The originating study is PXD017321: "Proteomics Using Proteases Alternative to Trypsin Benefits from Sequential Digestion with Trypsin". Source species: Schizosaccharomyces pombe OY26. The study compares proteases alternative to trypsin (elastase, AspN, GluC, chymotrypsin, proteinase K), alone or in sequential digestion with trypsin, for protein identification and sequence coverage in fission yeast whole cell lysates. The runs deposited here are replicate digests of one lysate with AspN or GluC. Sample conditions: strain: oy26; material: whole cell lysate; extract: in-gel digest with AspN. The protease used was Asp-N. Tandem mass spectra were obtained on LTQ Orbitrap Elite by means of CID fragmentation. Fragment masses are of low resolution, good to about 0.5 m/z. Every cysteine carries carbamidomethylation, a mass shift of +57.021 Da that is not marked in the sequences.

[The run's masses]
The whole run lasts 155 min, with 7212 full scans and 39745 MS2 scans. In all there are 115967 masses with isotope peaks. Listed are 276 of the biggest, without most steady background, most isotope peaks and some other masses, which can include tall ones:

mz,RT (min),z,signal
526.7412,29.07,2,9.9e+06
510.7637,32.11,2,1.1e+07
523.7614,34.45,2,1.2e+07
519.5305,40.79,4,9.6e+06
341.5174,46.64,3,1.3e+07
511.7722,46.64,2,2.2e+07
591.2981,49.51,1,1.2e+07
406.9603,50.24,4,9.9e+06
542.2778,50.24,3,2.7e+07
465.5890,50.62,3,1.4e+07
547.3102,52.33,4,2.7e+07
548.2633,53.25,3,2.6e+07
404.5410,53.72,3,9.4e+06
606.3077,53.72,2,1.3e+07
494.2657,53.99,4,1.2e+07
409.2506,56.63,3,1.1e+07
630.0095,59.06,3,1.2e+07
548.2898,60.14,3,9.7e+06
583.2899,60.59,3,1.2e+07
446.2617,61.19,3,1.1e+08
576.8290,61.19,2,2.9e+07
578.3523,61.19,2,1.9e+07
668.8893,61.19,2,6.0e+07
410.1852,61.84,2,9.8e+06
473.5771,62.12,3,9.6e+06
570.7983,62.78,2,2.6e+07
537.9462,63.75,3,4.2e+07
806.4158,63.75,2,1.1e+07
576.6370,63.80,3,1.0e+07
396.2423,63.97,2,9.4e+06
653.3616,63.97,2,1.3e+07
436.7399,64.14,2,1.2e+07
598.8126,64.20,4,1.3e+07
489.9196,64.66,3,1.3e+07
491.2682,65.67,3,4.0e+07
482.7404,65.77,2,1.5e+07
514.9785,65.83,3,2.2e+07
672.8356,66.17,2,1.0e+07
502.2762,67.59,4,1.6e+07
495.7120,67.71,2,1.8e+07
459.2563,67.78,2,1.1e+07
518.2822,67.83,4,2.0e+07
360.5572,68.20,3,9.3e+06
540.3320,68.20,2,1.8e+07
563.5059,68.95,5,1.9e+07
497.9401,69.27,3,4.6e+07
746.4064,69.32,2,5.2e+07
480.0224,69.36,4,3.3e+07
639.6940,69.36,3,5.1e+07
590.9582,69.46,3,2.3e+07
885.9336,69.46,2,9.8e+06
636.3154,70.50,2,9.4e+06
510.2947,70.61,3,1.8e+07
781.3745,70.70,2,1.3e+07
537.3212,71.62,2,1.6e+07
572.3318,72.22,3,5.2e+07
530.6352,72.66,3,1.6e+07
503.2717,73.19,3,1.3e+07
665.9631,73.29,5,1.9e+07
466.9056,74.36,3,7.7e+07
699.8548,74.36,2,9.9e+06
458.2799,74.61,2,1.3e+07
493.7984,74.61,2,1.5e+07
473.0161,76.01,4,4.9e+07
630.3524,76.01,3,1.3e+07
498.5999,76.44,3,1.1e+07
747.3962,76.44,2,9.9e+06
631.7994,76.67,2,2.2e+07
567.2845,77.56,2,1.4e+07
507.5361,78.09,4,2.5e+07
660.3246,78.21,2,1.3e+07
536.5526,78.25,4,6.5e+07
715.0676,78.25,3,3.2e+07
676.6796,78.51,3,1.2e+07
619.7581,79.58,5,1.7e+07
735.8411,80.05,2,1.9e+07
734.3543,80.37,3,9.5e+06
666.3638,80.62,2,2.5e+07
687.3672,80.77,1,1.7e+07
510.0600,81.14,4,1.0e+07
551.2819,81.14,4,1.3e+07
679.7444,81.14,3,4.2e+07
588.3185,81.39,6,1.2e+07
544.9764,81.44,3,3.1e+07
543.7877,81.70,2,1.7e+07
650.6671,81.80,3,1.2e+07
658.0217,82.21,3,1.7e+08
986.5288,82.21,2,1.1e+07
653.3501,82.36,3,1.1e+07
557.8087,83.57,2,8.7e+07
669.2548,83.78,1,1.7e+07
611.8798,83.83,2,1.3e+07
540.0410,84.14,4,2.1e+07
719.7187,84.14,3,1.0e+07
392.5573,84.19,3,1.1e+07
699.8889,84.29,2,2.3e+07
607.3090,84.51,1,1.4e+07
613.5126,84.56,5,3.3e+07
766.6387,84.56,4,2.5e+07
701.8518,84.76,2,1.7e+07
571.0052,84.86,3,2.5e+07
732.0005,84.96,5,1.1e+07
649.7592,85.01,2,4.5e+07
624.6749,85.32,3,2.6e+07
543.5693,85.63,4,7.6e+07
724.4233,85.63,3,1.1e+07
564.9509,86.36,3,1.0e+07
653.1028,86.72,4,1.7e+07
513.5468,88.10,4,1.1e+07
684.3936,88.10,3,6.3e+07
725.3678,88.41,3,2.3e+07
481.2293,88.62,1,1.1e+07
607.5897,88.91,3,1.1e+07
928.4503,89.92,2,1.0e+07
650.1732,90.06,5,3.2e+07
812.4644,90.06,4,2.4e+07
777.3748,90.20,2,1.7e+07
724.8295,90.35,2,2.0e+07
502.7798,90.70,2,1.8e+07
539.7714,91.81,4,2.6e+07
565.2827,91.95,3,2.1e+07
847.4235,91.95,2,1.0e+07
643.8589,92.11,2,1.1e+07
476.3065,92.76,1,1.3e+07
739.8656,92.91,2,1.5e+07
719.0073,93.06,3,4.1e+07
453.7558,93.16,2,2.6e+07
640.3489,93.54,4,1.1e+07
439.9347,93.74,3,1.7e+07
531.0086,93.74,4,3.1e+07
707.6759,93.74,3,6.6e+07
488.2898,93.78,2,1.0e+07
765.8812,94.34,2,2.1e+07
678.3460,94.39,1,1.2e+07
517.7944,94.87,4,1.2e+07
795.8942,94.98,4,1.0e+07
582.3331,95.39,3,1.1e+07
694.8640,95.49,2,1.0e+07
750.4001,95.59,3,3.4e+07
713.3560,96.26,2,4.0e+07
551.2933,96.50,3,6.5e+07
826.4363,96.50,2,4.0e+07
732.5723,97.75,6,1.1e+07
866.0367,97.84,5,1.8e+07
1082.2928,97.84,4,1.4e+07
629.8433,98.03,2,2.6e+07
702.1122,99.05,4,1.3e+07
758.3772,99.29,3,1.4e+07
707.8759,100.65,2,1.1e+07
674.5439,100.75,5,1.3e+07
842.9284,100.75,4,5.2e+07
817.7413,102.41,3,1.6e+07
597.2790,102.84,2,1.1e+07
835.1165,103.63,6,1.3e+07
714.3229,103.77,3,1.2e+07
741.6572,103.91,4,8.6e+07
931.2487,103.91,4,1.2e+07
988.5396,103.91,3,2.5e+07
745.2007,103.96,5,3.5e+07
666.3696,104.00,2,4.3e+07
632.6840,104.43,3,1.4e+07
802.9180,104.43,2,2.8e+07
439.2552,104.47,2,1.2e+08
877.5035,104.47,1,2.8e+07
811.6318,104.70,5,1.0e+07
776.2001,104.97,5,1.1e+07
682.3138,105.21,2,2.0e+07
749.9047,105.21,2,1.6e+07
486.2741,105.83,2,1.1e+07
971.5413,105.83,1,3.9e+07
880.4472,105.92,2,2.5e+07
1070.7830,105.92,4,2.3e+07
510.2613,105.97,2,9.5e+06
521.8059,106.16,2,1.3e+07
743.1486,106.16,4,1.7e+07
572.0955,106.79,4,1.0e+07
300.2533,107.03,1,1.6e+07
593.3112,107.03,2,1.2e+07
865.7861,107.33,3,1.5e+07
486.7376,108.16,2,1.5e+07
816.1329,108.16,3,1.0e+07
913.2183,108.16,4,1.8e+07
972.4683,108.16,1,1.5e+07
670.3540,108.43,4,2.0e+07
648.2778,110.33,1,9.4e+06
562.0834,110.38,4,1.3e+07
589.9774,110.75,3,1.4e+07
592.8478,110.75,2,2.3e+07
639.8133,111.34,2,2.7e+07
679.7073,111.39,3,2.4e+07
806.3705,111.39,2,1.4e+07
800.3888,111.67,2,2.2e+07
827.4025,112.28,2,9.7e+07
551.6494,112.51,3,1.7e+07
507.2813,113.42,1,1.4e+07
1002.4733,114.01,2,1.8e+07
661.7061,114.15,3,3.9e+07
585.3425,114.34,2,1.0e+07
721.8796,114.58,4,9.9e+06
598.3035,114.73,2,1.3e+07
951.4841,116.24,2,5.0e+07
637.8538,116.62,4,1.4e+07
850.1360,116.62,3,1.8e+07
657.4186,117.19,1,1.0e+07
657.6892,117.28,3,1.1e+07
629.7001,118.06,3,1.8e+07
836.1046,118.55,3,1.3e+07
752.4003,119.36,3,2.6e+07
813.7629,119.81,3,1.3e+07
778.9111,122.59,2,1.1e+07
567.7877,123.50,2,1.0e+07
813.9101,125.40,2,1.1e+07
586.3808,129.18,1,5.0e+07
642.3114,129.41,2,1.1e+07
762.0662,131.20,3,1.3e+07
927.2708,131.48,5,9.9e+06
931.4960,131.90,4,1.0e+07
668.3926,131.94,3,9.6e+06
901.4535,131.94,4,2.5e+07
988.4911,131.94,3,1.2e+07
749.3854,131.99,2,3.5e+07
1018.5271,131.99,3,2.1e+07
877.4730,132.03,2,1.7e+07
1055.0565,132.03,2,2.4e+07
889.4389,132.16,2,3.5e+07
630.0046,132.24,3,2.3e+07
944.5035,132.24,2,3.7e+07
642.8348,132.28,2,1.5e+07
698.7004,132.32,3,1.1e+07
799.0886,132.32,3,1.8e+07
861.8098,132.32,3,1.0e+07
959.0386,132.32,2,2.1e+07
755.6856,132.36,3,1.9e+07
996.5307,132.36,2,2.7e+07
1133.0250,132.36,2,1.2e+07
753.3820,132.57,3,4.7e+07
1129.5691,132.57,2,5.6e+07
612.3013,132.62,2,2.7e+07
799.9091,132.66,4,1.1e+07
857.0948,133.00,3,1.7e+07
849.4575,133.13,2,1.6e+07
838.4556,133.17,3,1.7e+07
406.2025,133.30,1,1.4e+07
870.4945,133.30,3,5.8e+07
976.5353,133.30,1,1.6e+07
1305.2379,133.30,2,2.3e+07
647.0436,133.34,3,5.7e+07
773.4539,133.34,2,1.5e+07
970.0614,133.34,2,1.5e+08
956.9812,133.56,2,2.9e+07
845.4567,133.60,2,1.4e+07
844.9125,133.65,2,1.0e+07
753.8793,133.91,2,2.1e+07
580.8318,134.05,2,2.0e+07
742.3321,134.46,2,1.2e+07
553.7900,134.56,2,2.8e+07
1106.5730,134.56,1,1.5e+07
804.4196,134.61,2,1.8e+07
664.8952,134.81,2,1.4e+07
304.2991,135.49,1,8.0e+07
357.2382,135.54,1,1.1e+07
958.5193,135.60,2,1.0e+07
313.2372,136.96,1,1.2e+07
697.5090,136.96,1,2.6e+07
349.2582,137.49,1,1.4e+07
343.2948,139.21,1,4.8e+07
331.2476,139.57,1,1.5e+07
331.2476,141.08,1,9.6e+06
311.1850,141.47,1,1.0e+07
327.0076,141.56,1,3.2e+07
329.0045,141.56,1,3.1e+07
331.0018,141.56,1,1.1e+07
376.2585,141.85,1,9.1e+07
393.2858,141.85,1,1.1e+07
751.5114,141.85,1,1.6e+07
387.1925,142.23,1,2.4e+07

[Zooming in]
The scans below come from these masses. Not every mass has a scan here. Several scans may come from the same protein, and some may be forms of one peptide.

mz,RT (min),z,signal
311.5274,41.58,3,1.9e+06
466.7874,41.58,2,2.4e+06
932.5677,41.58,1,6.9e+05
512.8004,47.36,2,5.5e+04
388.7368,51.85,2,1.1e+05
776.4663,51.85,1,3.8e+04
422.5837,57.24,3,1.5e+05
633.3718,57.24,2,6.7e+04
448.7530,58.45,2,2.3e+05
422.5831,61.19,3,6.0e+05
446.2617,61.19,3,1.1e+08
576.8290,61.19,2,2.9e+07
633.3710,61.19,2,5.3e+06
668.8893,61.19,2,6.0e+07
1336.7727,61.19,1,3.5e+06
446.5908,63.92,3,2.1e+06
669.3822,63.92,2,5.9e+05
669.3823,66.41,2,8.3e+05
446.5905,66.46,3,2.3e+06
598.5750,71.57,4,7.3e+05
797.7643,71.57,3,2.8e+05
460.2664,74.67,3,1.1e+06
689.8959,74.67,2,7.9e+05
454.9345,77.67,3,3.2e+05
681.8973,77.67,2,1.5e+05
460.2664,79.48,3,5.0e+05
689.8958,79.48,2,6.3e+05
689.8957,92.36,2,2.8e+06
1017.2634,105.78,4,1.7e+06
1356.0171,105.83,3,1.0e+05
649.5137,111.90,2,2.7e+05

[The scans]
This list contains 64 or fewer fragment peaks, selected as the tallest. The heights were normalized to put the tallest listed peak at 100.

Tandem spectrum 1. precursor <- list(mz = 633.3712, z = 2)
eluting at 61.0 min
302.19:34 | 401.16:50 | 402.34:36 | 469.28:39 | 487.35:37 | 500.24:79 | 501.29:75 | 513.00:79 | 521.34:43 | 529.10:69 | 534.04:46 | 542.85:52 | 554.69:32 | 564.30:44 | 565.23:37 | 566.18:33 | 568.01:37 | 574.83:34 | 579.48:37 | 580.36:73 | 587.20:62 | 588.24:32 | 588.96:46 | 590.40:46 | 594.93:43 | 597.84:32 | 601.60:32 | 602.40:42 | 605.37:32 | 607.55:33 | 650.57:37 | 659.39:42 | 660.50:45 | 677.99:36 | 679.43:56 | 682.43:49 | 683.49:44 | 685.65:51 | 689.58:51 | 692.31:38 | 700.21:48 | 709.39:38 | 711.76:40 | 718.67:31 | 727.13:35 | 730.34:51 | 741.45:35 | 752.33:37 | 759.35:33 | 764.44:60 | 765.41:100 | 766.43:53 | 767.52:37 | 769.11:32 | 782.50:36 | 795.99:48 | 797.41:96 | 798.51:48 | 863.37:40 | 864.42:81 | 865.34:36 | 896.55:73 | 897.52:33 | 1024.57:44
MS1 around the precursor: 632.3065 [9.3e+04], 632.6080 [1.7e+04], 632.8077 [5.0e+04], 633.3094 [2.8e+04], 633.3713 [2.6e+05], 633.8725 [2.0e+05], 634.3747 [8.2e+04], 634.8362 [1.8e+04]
Annotation:
m/z 469.28: b4
m/z 513.00: y8^2+
m/z 579.48: y4
m/z 650.57: y5
m/z 797.41: y6
m/z 798.51: y6 iso1
m/z 896.55: y7
m/z 897.52: y7 iso1
m/z 1024.57: y8
Rank 1: IQKVFARQIY
How sure: 90%
From: Enolase 1-1 (eno101, P40370)

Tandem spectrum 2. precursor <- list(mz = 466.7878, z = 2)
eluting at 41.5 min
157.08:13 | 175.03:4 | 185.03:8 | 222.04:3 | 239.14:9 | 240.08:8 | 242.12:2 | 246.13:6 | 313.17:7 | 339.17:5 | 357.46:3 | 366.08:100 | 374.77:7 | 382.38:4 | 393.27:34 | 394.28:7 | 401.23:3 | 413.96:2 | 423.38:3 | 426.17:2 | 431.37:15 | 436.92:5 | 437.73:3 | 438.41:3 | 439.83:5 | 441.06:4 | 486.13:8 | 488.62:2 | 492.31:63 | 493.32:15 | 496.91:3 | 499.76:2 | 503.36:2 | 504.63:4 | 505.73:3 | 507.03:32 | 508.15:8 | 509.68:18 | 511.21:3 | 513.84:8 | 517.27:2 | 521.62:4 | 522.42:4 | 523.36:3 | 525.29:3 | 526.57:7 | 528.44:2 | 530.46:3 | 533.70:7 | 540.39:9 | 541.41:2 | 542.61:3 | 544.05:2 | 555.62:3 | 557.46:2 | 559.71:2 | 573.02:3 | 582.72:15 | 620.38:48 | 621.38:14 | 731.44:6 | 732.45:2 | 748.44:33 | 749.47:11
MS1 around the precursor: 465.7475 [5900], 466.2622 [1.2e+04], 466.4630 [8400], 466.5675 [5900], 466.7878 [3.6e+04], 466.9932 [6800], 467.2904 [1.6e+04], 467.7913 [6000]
Annotation:
m/z 157.08: y1-18 or a2
m/z 175.03: y1
m/z 185.03: b2
m/z 246.13: y2
m/z 313.17: b3
m/z 393.27: y3
m/z 394.28: y3 iso1
m/z 431.37: y7^2+
m/z 492.31: y4
m/z 493.32: y4 iso1
m/z 540.39: b5
m/z 541.41: b5 iso1
m/z 620.38: y5
m/z 621.38: y5 iso1
m/z 731.44: y6-17
m/z 732.45: y6-17 iso1
m/z 748.44: y6
m/z 749.47: y6 iso1
Rank 1: AIQKVFAR
How sure: 99%
From: Enolase 1-1 (eno101, P40370)

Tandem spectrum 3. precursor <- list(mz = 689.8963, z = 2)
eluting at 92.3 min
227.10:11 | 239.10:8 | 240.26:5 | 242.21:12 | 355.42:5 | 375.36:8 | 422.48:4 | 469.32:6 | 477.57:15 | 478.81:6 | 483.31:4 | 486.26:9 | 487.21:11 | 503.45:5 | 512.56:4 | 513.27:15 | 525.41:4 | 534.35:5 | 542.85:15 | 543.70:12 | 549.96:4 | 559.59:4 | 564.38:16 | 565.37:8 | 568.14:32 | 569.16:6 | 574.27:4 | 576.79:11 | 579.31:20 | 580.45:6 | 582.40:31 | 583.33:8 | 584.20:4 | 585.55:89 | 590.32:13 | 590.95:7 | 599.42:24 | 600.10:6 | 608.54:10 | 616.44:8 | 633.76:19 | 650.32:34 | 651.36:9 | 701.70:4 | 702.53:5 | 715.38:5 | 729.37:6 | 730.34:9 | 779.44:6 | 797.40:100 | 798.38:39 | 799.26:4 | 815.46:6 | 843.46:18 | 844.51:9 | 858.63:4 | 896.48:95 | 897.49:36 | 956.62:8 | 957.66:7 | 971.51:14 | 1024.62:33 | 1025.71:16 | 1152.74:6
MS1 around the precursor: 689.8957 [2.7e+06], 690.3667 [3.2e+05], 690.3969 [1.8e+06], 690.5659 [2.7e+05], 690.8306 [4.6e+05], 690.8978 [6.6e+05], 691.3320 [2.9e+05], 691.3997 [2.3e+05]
Relative to scan 1, the neutral mass is about 113.05 Da heavier. The peaks in common include scan 1's y4, y5, y6, y7, y8 and y8^2+. Moved by the same mass: scan 1's b4 to 582.40 (b5 here).
Annotation:
m/z 227.10: b2
m/z 483.31: b4
m/z 513.27: y8^2+
m/z 542.85: b9^2+
m/z 564.38: b5-18
m/z 576.79: y9^2+
m/z 579.31: y4
m/z 580.45: y4 iso1
m/z 582.40: b5
m/z 583.33: b5 iso1
m/z 599.42: b10^2+
m/z 650.32: y5
m/z 651.36: y5 iso1
m/z 729.37: b6
m/z 779.44: y6-18
m/z 797.40: y6
m/z 798.38: y6 iso1
m/z 896.48: y7
m/z 897.49: y7 iso1
m/z 956.62: b8
m/z 1024.62: y8
m/z 1025.71: y8 iso1
m/z 1152.74: y9
Rank 1: [Acetyl]-AIQKVFARQIY
How sure: 99%
From: Enolase 1-1 (eno101, P40370)

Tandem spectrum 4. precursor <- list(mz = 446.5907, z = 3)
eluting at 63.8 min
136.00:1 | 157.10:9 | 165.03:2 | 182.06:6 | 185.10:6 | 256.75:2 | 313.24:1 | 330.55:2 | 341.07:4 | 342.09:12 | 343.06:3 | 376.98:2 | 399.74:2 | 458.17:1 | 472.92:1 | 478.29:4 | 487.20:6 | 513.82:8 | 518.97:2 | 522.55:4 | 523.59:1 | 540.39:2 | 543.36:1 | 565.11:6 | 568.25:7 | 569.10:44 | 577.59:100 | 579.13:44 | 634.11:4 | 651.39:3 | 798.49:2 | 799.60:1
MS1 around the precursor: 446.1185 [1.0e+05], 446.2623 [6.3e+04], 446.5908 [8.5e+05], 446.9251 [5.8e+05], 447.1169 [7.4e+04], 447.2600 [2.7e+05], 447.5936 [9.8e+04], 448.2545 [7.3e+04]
Against scan 2, the neutral mass is about 405.19 Da heavier. Shared peaks include scan 2's b2, b3 and b5. Shifted by that mass, divided by the ion's charge: that scan's y2 to 651.39 (y5 here), y3 to 798.49 (y6 here), y7^2+ to 634.11 (y10^2+ here).
Annotation:
m/z 157.10: a2 or b3^2+
m/z 182.06: y1
m/z 185.10: b2
m/z 313.24: b3
m/z 399.74: y6^2+
m/z 522.55: b9^2+
m/z 540.39: b5
m/z 577.59: y9^2+
m/z 579.13: b10^2+
m/z 634.11: y10^2+
m/z 651.39: y5
m/z 798.49: y6
m/z 799.60: y6 iso1
Rank 1: AIQKVFARQ[Deamidated]IY
How sure: 95%
From: Enolase 1-1 (eno101, P40370)

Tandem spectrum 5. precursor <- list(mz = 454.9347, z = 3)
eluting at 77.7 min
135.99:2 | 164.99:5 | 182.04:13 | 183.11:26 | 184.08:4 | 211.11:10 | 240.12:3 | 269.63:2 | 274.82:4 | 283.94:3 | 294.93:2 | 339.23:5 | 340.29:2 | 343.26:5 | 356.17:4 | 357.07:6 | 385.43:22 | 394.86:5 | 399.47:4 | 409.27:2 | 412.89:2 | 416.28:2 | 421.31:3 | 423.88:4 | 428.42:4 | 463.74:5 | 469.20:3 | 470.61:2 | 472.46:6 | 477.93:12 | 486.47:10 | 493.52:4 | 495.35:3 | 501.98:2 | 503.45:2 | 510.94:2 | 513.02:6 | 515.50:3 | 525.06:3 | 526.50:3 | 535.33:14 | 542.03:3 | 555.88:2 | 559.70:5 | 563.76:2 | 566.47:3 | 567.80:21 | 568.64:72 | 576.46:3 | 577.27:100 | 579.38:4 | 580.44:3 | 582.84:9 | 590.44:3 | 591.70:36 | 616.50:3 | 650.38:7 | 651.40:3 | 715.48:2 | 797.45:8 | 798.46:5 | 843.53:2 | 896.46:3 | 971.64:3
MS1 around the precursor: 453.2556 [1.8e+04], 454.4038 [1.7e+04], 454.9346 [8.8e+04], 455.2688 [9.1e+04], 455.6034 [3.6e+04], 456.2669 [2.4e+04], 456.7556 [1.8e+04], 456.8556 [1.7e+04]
Relative to scan 3, this peptide measures about 16.00 Da lighter. Recurring here: scan 3's y4, y5, y6, y7 and y9^2+. Shifted by that mass, divided by the ion's charge: scan 3's b2 to 211.11, b5 to 566.47, b10^2+ to 591.70.
Annotation:
m/z 182.04: y1
m/z 183.11: a2
m/z 211.11: b2
m/z 339.23: b3
m/z 566.47: b5
m/z 567.80: y9-18^2+
m/z 577.27: y9^2+
m/z 579.38: y4
m/z 582.84: b10-17^2+ or b10-18^2+
m/z 591.70: b10^2+
m/z 650.38: y5
m/z 651.40: y5 iso1
m/z 797.45: y6
m/z 798.46: y6 iso1
m/z 896.46: y7
Rank 1: [Delta:H(2)C(2)]-AIQKVFARQIY
How sure: 85%
From: Enolase 1-1 (eno101, P40370)

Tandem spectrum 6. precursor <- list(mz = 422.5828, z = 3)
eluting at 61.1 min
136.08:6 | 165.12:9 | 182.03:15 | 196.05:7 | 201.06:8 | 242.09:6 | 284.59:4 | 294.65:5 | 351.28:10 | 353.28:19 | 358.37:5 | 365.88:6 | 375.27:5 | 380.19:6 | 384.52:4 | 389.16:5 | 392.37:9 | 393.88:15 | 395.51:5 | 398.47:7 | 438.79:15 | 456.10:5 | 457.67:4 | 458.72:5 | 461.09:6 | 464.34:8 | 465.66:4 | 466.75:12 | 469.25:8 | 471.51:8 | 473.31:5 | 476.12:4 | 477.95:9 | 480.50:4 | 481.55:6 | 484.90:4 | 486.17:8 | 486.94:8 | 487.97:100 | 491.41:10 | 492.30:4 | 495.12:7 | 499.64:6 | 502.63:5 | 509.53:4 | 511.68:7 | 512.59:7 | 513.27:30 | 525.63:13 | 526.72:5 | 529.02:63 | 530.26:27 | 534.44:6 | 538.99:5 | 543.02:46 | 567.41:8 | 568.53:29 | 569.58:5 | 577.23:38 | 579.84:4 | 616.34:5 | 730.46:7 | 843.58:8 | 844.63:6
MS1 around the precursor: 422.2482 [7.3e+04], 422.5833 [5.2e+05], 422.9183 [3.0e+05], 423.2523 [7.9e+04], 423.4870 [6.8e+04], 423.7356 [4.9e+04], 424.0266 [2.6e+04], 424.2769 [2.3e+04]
Compared with scan 4, the neutral mass is about 72.02 Da lighter. Recurring here: that scan's y1 and y9^2+. Shifted by that mass, divided by the ion's charge: scan 4's b10^2+ to 543.02 (b9^2+ here).
Annotation:
m/z 136.08: imm(Y)
m/z 182.03: y1
m/z 242.09: b2
m/z 353.28: b3-17
m/z 469.25: b4
m/z 513.27: y8^2+
m/z 543.02: b9^2+
m/z 577.23: y9^2+
m/z 616.34: b5
m/z 843.58: b7
m/z 844.63: b7 iso1
Rank 1: IQKVFARQIY
How sure: 99%
From: Enolase 1-1 (eno101, P40370)

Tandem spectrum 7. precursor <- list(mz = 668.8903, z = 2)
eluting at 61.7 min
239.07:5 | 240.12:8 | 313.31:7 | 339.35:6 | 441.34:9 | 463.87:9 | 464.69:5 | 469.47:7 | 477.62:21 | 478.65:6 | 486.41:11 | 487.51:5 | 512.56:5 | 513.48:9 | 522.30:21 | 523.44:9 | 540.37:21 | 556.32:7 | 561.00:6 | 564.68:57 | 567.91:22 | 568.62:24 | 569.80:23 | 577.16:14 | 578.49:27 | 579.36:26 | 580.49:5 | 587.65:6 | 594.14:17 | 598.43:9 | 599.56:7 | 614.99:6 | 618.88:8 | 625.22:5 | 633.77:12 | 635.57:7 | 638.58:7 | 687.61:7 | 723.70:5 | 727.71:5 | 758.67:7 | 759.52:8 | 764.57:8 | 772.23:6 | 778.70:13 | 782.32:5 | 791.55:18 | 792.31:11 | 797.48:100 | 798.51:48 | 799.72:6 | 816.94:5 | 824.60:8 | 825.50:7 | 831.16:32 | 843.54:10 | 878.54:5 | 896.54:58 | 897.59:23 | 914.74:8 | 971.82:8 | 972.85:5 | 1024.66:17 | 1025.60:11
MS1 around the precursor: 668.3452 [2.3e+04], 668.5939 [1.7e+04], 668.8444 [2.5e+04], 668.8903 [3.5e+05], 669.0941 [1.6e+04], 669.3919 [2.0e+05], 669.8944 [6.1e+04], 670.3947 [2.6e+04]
Compared with scan 4, this peptide measures about 0.98 Da lighter. Recurring here: that scan's b3, b5 and y9^2+.
Annotation:
m/z 313.31: b3
m/z 441.34: b4
m/z 522.30: b5-18 or b9^2+
m/z 540.37: b5
m/z 577.16: y9^2+
m/z 578.49: b10^2+
m/z 579.36: y4
m/z 580.49: y4 iso1
m/z 797.48: y6
m/z 798.51: y6 iso1
m/z 878.54: y7-18
m/z 896.54: y7
m/z 914.74: b8
m/z 1024.66: y8
Rank 1: AIQKVFARQIY
How sure: 99%
From: Enolase 1-1 (eno101, P40370)

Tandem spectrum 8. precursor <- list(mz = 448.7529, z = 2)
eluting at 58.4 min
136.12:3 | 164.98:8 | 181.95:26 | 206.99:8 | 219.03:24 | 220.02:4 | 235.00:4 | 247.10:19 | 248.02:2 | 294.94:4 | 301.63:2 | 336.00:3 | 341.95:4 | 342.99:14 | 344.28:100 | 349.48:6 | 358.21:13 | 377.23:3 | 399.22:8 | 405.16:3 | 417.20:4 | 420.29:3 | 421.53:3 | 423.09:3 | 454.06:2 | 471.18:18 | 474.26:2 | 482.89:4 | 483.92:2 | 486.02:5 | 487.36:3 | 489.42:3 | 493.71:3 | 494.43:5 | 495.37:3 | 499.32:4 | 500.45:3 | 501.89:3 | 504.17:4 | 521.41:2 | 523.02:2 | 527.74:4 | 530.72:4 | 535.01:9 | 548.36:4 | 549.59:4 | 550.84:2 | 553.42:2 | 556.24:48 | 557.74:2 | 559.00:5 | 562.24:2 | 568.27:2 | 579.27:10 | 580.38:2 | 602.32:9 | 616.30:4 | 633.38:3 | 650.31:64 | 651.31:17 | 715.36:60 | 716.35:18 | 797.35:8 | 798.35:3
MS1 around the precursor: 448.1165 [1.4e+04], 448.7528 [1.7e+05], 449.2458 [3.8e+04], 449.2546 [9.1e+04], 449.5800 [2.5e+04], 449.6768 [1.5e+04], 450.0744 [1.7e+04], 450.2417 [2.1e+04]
Against scan 6, this peptide measures about 369.24 Da lighter. Recurring here: scan 6's y1. Moved by the same mass, divided by the ion's charge: that scan's b5 to 247.10 (b2 here), b7 to 474.26 (b4 here), b9^2+ to 358.21 (b6^2+ here).
Annotation:
m/z 136.12: imm(Y)
m/z 164.98: y1-17
m/z 181.95: y1
m/z 219.03: a2
m/z 247.10: b2
m/z 358.21: b6^2+
m/z 405.16: y3-18
m/z 423.09: y3
m/z 474.26: b4
m/z 562.24: y4-17
m/z 579.27: y4
m/z 580.38: y4 iso1
m/z 602.32: b5
m/z 650.31: y5
m/z 651.31: y5 iso1
m/z 715.36: b6
m/z 716.35: b6 iso1
m/z 797.35: y6
m/z 798.35: y6 iso1
Rank 1: VFARQIY
How sure: 99%
From: Enolase 1-1 (eno101, P40370)

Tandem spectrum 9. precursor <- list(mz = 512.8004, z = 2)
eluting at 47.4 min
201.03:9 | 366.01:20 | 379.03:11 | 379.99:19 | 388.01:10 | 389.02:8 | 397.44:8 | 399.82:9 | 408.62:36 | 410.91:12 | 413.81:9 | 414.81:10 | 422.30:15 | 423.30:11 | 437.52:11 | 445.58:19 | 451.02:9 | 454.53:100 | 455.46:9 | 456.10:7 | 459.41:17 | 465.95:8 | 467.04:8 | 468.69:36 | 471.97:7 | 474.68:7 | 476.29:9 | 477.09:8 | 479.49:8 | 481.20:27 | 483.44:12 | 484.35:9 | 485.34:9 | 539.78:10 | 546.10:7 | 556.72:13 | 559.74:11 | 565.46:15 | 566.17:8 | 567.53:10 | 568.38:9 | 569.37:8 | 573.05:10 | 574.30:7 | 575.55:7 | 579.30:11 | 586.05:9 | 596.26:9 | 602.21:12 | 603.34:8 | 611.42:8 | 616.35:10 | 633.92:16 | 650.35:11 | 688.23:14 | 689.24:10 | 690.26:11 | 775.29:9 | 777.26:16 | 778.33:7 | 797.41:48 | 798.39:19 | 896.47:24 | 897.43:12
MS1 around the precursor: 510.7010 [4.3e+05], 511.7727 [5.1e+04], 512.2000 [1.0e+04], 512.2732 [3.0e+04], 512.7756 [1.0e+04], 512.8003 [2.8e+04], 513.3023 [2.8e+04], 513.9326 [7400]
Compared with scan 8, this peptide measures about 128.09 Da heavier. The peaks in common include that scan's y4, y5 and y6. Moved by the same mass: scan 8's b4 to 602.21 (b5 here).
Annotation:
m/z 574.30: a5
m/z 579.30: y4
m/z 602.21: b5
m/z 650.35: y5
m/z 797.41: y6
m/z 798.39: y6 iso1
m/z 896.47: y7
m/z 897.43: y7 iso1
Rank 1: KVFARQIY
How sure: 90%
From: Enolase 1-1 (eno101, P40370)

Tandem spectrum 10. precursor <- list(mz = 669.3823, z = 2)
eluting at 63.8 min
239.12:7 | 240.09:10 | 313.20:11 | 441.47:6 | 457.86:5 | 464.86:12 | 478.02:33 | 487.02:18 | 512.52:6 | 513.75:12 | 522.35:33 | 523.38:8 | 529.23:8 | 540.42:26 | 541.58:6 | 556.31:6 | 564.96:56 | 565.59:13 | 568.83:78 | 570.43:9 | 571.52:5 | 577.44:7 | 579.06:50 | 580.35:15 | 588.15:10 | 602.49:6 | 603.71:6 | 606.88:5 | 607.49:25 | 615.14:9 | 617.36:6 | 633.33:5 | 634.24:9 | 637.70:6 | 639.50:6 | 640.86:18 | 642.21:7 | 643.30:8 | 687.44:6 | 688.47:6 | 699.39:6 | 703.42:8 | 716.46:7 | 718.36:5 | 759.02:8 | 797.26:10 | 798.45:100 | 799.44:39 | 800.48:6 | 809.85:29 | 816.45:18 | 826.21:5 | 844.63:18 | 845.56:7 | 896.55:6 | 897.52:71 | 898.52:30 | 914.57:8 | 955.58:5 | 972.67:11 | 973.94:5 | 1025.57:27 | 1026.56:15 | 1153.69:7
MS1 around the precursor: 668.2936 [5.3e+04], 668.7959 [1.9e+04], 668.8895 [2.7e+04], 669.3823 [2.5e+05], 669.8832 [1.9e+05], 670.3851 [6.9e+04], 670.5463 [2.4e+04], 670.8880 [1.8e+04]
Same neutral mass as scan 4, at another charge and at about the same time. Shared peaks include that scan's b3, b5, b10^2+, y6 and y9^2+.
Annotation:
m/z 313.20: b3
m/z 522.35: b5-18 or b9^2+
m/z 540.42: b5
m/z 541.58: b5 iso1
m/z 577.44: y9^2+
m/z 579.06: b10^2+
m/z 580.35: y4
m/z 633.33: y5-18
m/z 634.24: y10^2+ or y5-17
m/z 687.44: b6
m/z 798.45: y6
m/z 799.44: y6 iso1
m/z 896.55: b8-18
m/z 897.52: y7
m/z 898.52: y7 iso1
m/z 914.57: b8
m/z 1025.57: y8
m/z 1153.69: y9
Rank 1: AIQKVFARQ[Deamidated]IY
How sure: 95%
From: Enolase 1-1 (eno101, P40370)

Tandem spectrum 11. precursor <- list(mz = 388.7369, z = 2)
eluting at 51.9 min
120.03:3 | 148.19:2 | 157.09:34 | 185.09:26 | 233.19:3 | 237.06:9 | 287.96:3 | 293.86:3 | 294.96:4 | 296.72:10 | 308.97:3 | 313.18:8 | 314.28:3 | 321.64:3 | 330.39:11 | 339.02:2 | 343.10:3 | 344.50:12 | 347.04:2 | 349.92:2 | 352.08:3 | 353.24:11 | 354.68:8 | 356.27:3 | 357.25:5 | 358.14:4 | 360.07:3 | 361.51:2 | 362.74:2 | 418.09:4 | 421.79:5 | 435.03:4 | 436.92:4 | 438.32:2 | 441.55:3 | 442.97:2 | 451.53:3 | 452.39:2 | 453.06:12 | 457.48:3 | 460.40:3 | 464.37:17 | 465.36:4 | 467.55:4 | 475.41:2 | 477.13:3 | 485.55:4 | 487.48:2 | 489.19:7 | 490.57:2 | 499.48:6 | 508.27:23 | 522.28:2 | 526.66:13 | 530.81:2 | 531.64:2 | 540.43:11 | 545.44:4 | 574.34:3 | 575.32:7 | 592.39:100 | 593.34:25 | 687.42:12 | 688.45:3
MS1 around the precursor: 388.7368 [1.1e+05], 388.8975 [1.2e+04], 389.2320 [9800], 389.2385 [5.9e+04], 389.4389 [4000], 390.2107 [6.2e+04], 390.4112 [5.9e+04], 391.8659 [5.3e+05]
Compared with scan 2, this peptide measures about 156.10 Da lighter. Recurring here: scan 2's b2, b3 and b5. Shifted by that mass, divided by the ion's charge: scan 2's y3 to 237.06 (y2 here), y5 to 464.37 (y4 here), y6 to 592.39 (y5 here), y7^2+ to 353.24 (y6^2+ here).
Annotation:
m/z 120.03: imm(F)
m/z 157.09: a2
m/z 185.09: b2
m/z 237.06: y2
m/z 296.72: y5^2+
m/z 313.18: b3
m/z 353.24: y6^2+
m/z 464.37: y4
m/z 465.36: y4 iso1
m/z 540.43: b5
m/z 575.32: y5-17
m/z 592.39: y5
m/z 593.34: y5 iso1
m/z 687.42: b6
Rank 1: AIQKVFA
How sure: 99%
From: Enolase 1-1 (eno101, P40370)

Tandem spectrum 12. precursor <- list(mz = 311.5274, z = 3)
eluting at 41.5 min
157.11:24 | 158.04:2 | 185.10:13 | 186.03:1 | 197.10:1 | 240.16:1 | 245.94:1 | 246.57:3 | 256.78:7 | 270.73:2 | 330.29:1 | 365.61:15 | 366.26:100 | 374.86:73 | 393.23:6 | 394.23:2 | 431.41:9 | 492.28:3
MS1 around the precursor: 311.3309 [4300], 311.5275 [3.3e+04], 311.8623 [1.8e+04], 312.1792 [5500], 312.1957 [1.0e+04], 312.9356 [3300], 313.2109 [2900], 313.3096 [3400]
The same neutral mass as scan 2, in a different charge state and at about the same time. Recurring here: scan 2's b2, y3, y4 and y7^2+.
Annotation:
m/z 157.11: a2 or y1-18
m/z 185.10: b2
m/z 246.57: y4^2+
m/z 374.86: y6^2+
m/z 393.23: y3
m/z 394.23: y3 iso1
m/z 431.41: y7^2+
m/z 492.28: y4
Rank 1: AIQKVFAR
How sure: 99%
From: Enolase 1-1 (eno101, P40370)

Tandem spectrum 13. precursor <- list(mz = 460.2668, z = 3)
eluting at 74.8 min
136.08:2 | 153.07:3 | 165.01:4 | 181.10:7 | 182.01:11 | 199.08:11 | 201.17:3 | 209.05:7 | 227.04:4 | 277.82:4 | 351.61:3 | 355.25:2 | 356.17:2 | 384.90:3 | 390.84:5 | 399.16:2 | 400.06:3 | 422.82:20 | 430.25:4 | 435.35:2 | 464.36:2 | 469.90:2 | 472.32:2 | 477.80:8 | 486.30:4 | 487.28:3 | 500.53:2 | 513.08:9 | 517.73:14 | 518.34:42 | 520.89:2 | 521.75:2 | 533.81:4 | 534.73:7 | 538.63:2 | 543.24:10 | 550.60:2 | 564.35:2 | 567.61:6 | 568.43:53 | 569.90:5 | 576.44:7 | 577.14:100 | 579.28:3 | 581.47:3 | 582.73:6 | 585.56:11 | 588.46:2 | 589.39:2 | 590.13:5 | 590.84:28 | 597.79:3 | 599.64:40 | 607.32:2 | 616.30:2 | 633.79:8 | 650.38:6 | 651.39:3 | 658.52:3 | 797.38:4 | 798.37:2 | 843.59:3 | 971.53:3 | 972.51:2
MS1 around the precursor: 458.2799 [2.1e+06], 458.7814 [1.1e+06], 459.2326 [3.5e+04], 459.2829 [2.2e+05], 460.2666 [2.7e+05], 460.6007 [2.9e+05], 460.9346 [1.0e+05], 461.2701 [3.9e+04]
The same neutral mass as scan 3, in a different charge state, but 18 min earlier. Recurring here: scan 3's b2, b9^2+, b10^2+, y4, y5, y6, y8^2+ and y9^2+.
Annotation:
m/z 136.08: imm(Y)
m/z 182.01: y1
m/z 199.08: a2
m/z 209.05: b2-18
m/z 227.04: b2
m/z 355.25: b3
m/z 399.16: y6^2+
m/z 422.82: y10^3+
m/z 513.08: y8^2+
m/z 543.24: b9^2+
m/z 577.14: y9^2+
m/z 579.28: y4
m/z 590.84: b10-17^2+ or b10-18^2+
m/z 599.64: b10^2+
m/z 650.38: y5
m/z 651.39: y5 iso1
m/z 797.38: y6
m/z 798.37: y6 iso1
Rank 1: [Acetyl]-AIQKVFARQIY
How sure: 99%
From: Enolase 1-1 (eno101, P40370)

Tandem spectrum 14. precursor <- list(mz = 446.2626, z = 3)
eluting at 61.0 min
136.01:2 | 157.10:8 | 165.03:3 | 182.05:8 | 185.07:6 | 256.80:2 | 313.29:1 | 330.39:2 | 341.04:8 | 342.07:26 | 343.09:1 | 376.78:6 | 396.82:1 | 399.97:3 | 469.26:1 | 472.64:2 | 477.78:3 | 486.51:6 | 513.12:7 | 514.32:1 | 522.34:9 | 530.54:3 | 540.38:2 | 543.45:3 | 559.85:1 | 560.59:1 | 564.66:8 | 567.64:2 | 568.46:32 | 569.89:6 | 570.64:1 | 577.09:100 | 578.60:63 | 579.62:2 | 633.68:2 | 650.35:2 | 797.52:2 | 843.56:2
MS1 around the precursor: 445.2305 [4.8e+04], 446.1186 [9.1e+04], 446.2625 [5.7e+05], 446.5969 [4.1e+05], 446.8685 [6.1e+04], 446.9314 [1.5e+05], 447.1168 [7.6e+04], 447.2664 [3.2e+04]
Same neutral mass as scan 7, at another charge. The peaks in common include that scan's b5, b10^2+ and y9^2+.
Annotation:
m/z 157.10: a2
m/z 182.05: y1
m/z 185.07: b2
m/z 540.38: b5
m/z 577.09: y9^2+
m/z 578.60: b10^2+
m/z 650.35: y5
Rank 1: AIQKVFARQIY
How sure: 99%
From: Enolase 1-1 (eno101, P40370)

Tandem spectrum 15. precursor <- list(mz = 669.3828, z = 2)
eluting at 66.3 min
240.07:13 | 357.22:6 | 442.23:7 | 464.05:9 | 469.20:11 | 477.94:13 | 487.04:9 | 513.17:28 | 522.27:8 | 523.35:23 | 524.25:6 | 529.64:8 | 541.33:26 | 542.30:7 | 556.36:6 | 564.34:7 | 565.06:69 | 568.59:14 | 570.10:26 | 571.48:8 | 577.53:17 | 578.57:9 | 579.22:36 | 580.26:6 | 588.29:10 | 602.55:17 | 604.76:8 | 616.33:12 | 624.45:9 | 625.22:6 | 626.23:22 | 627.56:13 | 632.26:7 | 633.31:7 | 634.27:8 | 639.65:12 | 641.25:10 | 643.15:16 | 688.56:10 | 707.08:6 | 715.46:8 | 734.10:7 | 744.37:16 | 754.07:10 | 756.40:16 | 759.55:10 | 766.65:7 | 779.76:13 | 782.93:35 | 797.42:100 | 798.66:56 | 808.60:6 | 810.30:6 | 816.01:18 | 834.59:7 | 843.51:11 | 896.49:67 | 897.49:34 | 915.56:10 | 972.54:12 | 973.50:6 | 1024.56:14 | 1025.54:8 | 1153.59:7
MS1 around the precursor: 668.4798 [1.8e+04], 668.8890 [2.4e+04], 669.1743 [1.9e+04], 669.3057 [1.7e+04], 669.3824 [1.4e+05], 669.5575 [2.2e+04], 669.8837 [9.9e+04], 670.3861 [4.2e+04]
Relative to scan 7, the neutral mass is about 0.98 Da heavier. Recurring here: that scan's y4, y6, y7, y8 and y9^2+.
Annotation:
m/z 442.23: b4
m/z 522.27: b9^2+
m/z 523.35: b5-18
m/z 541.33: b5
m/z 542.30: b5 iso1
m/z 577.53: y9^2+
m/z 579.22: y4
m/z 580.26: y4 iso1
m/z 632.26: y5-18
m/z 759.55: b7
m/z 797.42: y6
m/z 896.49: y7
m/z 897.49: y7 iso1
m/z 915.56: b8
m/z 1024.56: y8
m/z 1153.59: y9
Rank 1: AIQ[Deamidated]KVFARQIY
How sure: 98%
From: Enolase 1-1 (eno101, P40370)

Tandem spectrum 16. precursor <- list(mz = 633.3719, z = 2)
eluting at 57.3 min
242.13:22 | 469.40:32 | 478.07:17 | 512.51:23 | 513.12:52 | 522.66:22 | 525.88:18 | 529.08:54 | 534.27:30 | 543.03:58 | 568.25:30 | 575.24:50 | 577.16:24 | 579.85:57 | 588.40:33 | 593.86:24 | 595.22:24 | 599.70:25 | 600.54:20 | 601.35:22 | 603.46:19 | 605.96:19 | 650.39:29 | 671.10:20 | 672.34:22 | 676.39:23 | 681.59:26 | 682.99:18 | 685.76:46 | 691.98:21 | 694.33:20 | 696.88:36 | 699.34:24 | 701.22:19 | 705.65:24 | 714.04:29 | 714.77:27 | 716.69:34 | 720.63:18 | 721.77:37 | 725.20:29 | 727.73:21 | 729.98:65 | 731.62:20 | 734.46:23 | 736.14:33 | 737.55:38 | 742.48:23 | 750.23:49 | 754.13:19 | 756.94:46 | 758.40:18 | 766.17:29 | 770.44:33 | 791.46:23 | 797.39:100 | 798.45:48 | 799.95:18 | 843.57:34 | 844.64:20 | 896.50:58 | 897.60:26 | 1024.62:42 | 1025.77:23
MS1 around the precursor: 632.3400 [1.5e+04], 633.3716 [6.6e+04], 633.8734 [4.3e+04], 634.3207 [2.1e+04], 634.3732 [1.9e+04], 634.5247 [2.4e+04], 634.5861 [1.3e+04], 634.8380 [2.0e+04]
Same precursor as scan 1, but 4 min earlier. Shared peaks include that scan's b4, y5, y6, y7, y8 and y8^2+.
Annotation:
m/z 242.13: b2
m/z 469.40: b4
m/z 513.12: y8^2+
m/z 543.03: b9^2+
m/z 650.39: y5
m/z 797.39: y6
m/z 798.45: y6 iso1
m/z 843.57: b7
m/z 844.64: b7 iso1
m/z 896.50: y7
m/z 897.60: y7 iso1
m/z 1024.62: y8
m/z 1025.77: y8 iso1
Rank 1: IQKVFARQIY
How sure: 99%
From: Enolase 1-1 (eno101, P40370)

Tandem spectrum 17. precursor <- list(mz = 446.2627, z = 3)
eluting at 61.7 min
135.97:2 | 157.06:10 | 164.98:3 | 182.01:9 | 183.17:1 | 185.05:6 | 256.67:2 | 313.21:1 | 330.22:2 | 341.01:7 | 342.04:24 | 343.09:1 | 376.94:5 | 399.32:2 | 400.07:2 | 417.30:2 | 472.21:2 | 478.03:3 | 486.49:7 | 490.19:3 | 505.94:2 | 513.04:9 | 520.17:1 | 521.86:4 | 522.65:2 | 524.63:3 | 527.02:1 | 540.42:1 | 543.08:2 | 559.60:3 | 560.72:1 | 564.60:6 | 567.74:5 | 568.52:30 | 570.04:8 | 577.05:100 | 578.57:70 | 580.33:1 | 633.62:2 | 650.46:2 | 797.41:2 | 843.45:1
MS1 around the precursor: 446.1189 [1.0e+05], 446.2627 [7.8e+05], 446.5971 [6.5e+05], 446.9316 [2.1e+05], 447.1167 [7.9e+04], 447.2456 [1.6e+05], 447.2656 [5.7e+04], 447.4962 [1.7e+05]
The same neutral mass as scan 7, in a different charge state and at about the same time. Recurring here: that scan's b10^2+, y6 and y9^2+.
Annotation:
m/z 157.06: a2 or b3^2+
m/z 182.01: y1
m/z 185.05: b2
m/z 399.32: y6^2+
m/z 513.04: y8^2+ or b9-18^2+
m/z 521.86: b9^2+
m/z 568.52: y9-17^2+
m/z 577.05: y9^2+
m/z 578.57: b10^2+
m/z 633.62: y10^2+
m/z 650.46: y5
m/z 797.41: y6
Rank 1: AIQKVFARQIY
How sure: 99%
From: Enolase 1-1 (eno101, P40370)

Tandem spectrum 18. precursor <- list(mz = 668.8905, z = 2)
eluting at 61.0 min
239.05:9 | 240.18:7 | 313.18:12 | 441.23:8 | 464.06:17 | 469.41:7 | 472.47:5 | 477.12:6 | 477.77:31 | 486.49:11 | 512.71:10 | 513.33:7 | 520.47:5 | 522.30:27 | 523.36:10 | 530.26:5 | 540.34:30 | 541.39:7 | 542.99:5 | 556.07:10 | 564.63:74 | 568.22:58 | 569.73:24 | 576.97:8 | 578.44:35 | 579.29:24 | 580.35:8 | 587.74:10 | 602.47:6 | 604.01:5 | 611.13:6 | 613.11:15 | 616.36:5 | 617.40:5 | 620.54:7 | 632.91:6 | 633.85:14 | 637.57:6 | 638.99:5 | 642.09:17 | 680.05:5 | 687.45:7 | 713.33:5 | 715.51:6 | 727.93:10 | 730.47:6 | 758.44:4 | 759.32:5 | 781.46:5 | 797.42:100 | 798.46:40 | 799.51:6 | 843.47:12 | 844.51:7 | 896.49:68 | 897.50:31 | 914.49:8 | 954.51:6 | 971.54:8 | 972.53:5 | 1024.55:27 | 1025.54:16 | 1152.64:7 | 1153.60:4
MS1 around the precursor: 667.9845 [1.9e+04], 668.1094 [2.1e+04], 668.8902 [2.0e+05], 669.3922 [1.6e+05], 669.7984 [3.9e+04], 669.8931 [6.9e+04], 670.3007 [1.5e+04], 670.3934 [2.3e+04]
Same neutral mass as scan 17, at another charge. Shared peaks include that scan's b10^2+, y6, y9^2+ and y10^2+.
Annotation:
m/z 313.18: b3
m/z 441.23: b4
m/z 512.71: y8^2+ or b9-18^2+
m/z 522.30: b5-18
m/z 540.34: b5
m/z 541.39: b5 iso1
m/z 576.97: y9^2+
m/z 578.44: b10^2+
m/z 579.29: y4
m/z 580.35: y4 iso1
m/z 633.85: y10^2+
m/z 687.45: b6
m/z 730.47: a7
m/z 758.44: b7
m/z 797.42: y6
m/z 798.46: y6 iso1
m/z 896.49: y7
m/z 897.50: y7 iso1
m/z 914.49: b8
m/z 1024.55: y8
m/z 1152.64: y9
m/z 1153.60: y9 iso1
Rank 1: AIQKVFARQIY
How sure: 99%
From: Enolase 1-1 (eno101, P40370)

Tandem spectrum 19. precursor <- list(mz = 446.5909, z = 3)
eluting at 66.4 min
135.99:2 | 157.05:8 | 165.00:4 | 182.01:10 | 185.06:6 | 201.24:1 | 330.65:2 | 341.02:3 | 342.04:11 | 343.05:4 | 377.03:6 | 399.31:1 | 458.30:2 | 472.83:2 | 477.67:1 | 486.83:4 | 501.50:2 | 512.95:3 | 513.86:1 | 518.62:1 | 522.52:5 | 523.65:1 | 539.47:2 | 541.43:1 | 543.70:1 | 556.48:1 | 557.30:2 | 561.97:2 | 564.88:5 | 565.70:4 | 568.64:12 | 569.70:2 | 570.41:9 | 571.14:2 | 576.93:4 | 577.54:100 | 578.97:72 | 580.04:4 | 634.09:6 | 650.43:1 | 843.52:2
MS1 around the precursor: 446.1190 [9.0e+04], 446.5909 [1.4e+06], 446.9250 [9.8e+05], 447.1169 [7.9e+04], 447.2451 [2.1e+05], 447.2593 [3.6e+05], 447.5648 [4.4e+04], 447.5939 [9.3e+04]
The same precursor as scan 4, but 3 min later. A modification may sit on another residue here, which would move the fragments between the two sites. The peaks in common include that scan's b2, b9^2+, b10^2+, y1, y9^2+ and y10^2+.
Annotation:
m/z 157.05: a2
m/z 182.01: y1
m/z 185.06: b2
m/z 512.95: y8^2+
m/z 522.52: b9^2+
m/z 568.64: y9-17^2+ or y9-18^2+
m/z 577.54: y9^2+
m/z 578.97: b10^2+
m/z 634.09: y10^2+
Rank 1: AIQ[Deamidated]KVFARQIY
How sure: 90%
Could also be: AIQKVFARQ[Deamidated]IY, probability 5%
From: Enolase 1-1 (eno101, P40370)

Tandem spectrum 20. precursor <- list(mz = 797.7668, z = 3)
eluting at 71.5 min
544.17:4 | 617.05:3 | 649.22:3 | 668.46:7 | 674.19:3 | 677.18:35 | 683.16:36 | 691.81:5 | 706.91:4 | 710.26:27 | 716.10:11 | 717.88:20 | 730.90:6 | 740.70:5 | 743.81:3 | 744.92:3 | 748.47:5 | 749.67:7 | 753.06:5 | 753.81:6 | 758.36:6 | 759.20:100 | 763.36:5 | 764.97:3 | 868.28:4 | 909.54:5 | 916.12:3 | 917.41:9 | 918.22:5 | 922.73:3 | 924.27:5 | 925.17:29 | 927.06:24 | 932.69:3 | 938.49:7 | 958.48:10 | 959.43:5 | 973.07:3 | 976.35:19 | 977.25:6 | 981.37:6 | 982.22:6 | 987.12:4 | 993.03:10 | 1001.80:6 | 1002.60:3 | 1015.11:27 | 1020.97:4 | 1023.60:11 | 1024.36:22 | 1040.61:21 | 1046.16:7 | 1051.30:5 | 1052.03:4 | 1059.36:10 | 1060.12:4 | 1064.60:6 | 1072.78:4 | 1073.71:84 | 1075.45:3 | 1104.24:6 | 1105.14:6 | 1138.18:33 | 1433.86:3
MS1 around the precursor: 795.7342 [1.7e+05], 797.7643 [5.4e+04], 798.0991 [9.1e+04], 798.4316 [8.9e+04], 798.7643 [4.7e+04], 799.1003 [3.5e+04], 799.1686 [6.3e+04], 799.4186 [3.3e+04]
Annotation:
m/z 544.17: y5
m/z 683.16: b18^3+
m/z 716.10: b19^3+
m/z 717.88: b12^2+
m/z 758.36: b7
m/z 759.20: b20^3+
m/z 917.41: y16-18^2+
m/z 958.48: y9
m/z 959.43: y9 iso1
m/z 973.07: b17^2+
m/z 976.35: y17^2+
m/z 1023.60: b18^2+
m/z 1104.24: y19^2+
m/z 1433.86: b12
Rank 1: AIQKVFARQIYDSRGNPTVEV
How sure: 90%
From: Enolase 1-1 (eno101, P40370)

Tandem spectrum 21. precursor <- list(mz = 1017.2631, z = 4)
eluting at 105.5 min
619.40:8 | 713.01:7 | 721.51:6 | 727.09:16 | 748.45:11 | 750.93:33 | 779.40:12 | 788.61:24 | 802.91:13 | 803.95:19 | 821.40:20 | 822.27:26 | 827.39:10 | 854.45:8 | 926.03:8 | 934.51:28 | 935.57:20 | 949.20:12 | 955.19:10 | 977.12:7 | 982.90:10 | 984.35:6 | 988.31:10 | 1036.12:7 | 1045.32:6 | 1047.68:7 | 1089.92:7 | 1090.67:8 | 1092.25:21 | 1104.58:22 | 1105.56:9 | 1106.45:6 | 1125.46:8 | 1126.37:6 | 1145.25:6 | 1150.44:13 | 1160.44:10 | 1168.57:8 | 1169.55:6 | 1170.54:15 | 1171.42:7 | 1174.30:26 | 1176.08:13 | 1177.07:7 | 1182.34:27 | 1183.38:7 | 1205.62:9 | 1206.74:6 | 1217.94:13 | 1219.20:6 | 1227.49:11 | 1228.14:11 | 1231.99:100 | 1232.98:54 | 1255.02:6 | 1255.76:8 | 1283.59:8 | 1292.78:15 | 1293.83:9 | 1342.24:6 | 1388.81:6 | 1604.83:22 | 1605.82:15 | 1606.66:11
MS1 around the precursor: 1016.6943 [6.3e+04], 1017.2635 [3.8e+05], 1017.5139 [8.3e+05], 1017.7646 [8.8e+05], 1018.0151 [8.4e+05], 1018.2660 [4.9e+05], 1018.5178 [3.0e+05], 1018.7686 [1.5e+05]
Annotation:
m/z 619.40: y5
m/z 748.45: y6
m/z 750.93: b21^3+
m/z 788.61: b22^3+
m/z 802.91: y15^2+
m/z 827.39: b8
m/z 934.51: y7
m/z 935.57: y7 iso1
m/z 988.31: b29^3+
m/z 1047.68: y8
m/z 1104.58: y9
m/z 1105.56: y9 iso1
m/z 1170.54: b11
m/z 1171.42: b11 iso1
m/z 1176.08: y22^2+
m/z 1182.34: b22^2+
m/z 1205.62: y10
m/z 1206.74: y10 iso1
m/z 1217.94: y34^3+ or y23-18^2+
m/z 1231.99: b23^2+
m/z 1255.76: a12
m/z 1283.59: b12
m/z 1292.78: y11
m/z 1293.83: y11 iso1
m/z 1604.83: y15
m/z 1605.82: y15 iso1
Rank 1: DSRGNPTVEVDLTTETGIHRAIVPSGASTGIWEALEMR
How sure: 90%
From: Enolase 1-1 (eno101, P40370)

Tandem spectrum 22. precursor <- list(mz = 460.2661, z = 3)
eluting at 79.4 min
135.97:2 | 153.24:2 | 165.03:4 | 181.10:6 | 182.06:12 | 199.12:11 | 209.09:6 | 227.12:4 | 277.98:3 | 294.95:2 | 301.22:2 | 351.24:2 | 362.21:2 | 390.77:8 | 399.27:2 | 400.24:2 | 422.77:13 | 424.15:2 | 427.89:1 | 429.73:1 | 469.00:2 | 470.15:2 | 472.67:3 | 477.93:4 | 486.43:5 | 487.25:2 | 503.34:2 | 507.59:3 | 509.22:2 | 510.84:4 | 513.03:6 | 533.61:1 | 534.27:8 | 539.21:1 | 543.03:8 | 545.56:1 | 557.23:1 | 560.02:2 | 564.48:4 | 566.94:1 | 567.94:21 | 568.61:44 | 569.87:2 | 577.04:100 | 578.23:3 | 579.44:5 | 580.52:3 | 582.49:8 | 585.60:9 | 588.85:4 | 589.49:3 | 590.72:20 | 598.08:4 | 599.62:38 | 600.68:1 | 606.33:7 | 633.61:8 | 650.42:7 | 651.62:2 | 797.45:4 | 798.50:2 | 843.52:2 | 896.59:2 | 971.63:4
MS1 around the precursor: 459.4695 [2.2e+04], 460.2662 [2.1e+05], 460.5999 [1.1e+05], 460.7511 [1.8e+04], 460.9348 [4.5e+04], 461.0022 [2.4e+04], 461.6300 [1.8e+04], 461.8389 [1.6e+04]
Same neutral mass as scan 3, at another charge, but 13 min earlier. The peaks in common include that scan's b5, b9^2+, b10^2+, y4, y5, y6, y8^2+ and y9^2+.
Annotation:
m/z 182.06: y1
m/z 199.12: a2
m/z 209.09: b2-18
m/z 227.12: b2
m/z 399.27: y6^2+
m/z 422.77: y10^3+
m/z 513.03: y8^2+
m/z 543.03: b9^2+
m/z 567.94: y9-18^2+
m/z 577.04: y9^2+
m/z 579.44: y4
m/z 580.52: y4 iso1
m/z 582.49: b5
m/z 590.72: b10-18^2+ or b10-17^2+
m/z 599.62: b10^2+
m/z 633.61: y10^2+
m/z 650.42: y5
m/z 797.45: y6
m/z 798.50: y6 iso1
Rank 1: [Acetyl]-AIQKVFARQIY
How sure: 99%
From: Enolase 1-1 (eno101, P40370)

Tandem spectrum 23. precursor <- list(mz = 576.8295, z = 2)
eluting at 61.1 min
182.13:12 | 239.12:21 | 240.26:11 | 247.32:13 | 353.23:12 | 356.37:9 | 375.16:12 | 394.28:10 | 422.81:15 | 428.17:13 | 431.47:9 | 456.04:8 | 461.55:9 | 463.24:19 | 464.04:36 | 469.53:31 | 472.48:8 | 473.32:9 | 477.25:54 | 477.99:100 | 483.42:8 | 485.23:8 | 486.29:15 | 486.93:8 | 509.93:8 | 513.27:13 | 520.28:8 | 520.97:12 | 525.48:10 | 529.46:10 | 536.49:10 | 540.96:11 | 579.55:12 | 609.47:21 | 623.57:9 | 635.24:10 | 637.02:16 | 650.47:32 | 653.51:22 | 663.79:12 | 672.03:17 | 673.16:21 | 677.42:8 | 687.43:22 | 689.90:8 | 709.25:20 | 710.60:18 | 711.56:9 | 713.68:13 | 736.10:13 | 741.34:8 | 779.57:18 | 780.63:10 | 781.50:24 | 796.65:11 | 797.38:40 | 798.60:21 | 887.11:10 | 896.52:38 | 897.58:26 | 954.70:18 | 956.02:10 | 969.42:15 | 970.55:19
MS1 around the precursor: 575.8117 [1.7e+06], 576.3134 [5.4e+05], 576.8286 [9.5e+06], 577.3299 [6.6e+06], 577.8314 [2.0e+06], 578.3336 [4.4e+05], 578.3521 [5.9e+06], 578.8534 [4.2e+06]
Compared with scan 1, this peptide measures about 113.08 Da lighter. The two peak together, so the shorter may have broken off the longer in the ion source. Shared peaks include that scan's y5, y6 and y7. Shifted by that mass: scan 1's b4 to 356.37 (b3 here).
Annotation:
m/z 182.13: y1
m/z 239.12: b2-18
m/z 356.37: b3
m/z 485.23: b4-18
m/z 486.29: b4-17 or b8^2+
m/z 650.47: y5
m/z 797.38: y6
m/z 896.52: y7
m/z 897.58: y7 iso1
Rank 1: QKVFARQIY
How sure: 99%
From: Enolase 1-1 (eno101, P40370)

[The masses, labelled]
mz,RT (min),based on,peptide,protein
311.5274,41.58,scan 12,AIQKVFAR,eno101
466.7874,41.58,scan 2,AIQKVFAR,eno101
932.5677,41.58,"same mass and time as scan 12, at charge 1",AIQKVFAR,eno101
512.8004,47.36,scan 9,KVFARQIY,eno101
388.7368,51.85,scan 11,AIQKVFA,eno101
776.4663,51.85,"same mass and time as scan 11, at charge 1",AIQKVFA,eno101
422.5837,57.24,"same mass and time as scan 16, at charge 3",IQKVFARQIY,eno101
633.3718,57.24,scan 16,IQKVFARQIY,eno101
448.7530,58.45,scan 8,VFARQIY,eno101
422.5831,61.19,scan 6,IQKVFARQIY,eno101
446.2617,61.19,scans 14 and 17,AIQKVFARQIY,eno101
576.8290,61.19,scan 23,QKVFARQIY,eno101
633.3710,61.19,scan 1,IQKVFARQIY,eno101
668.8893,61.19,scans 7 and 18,AIQKVFARQIY,eno101
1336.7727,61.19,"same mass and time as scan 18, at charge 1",AIQKVFARQIY,eno101
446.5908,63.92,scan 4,AIQKVFARQ[Deamidated]IY,eno101
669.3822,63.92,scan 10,AIQKVFARQ[Deamidated]IY,eno101
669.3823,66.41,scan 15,AIQ[Deamidated]KVFARQIY,eno101
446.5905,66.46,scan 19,AIQ[Deamidated]KVFARQIY (site uncertain),eno101
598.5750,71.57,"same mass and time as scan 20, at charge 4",AIQKVFARQIYDSRGNPTVEV,eno101
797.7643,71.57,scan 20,AIQKVFARQIYDSRGNPTVEV,eno101
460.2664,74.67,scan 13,[Acetyl]-AIQKVFARQIY,eno101
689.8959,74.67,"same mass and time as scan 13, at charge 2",[Acetyl]-AIQKVFARQIY,eno101
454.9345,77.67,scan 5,[Delta:H(2)C(2)]-AIQKVFARQIY,eno101
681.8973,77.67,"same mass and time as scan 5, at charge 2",[Delta:H(2)C(2)]-AIQKVFARQIY,eno101
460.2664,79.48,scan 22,[Acetyl]-AIQKVFARQIY,eno101
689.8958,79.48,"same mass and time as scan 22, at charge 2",[Acetyl]-AIQKVFARQIY,eno101
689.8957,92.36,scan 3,[Acetyl]-AIQKVFARQIY,eno101
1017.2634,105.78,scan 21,DSRGNPTVEVDLTTETGIHRAIVPSGASTGIWEALEMR,eno101
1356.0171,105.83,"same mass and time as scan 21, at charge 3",DSRGNPTVEVDLTTETGIHRAIVPSGASTGIWEALEMR,eno101
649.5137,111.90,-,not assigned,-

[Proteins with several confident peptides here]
- Scans 1, 2, 3, 4, 5, 6, 7, 8, 9, 10, 11, 12, 13, 14, 15, 16, 17, 18, 19, 20, 21, 22 and 23: 9 peptides of Enolase 1-1 (eno101, P40370). These scans cover residues 2-50 of its 439 residues.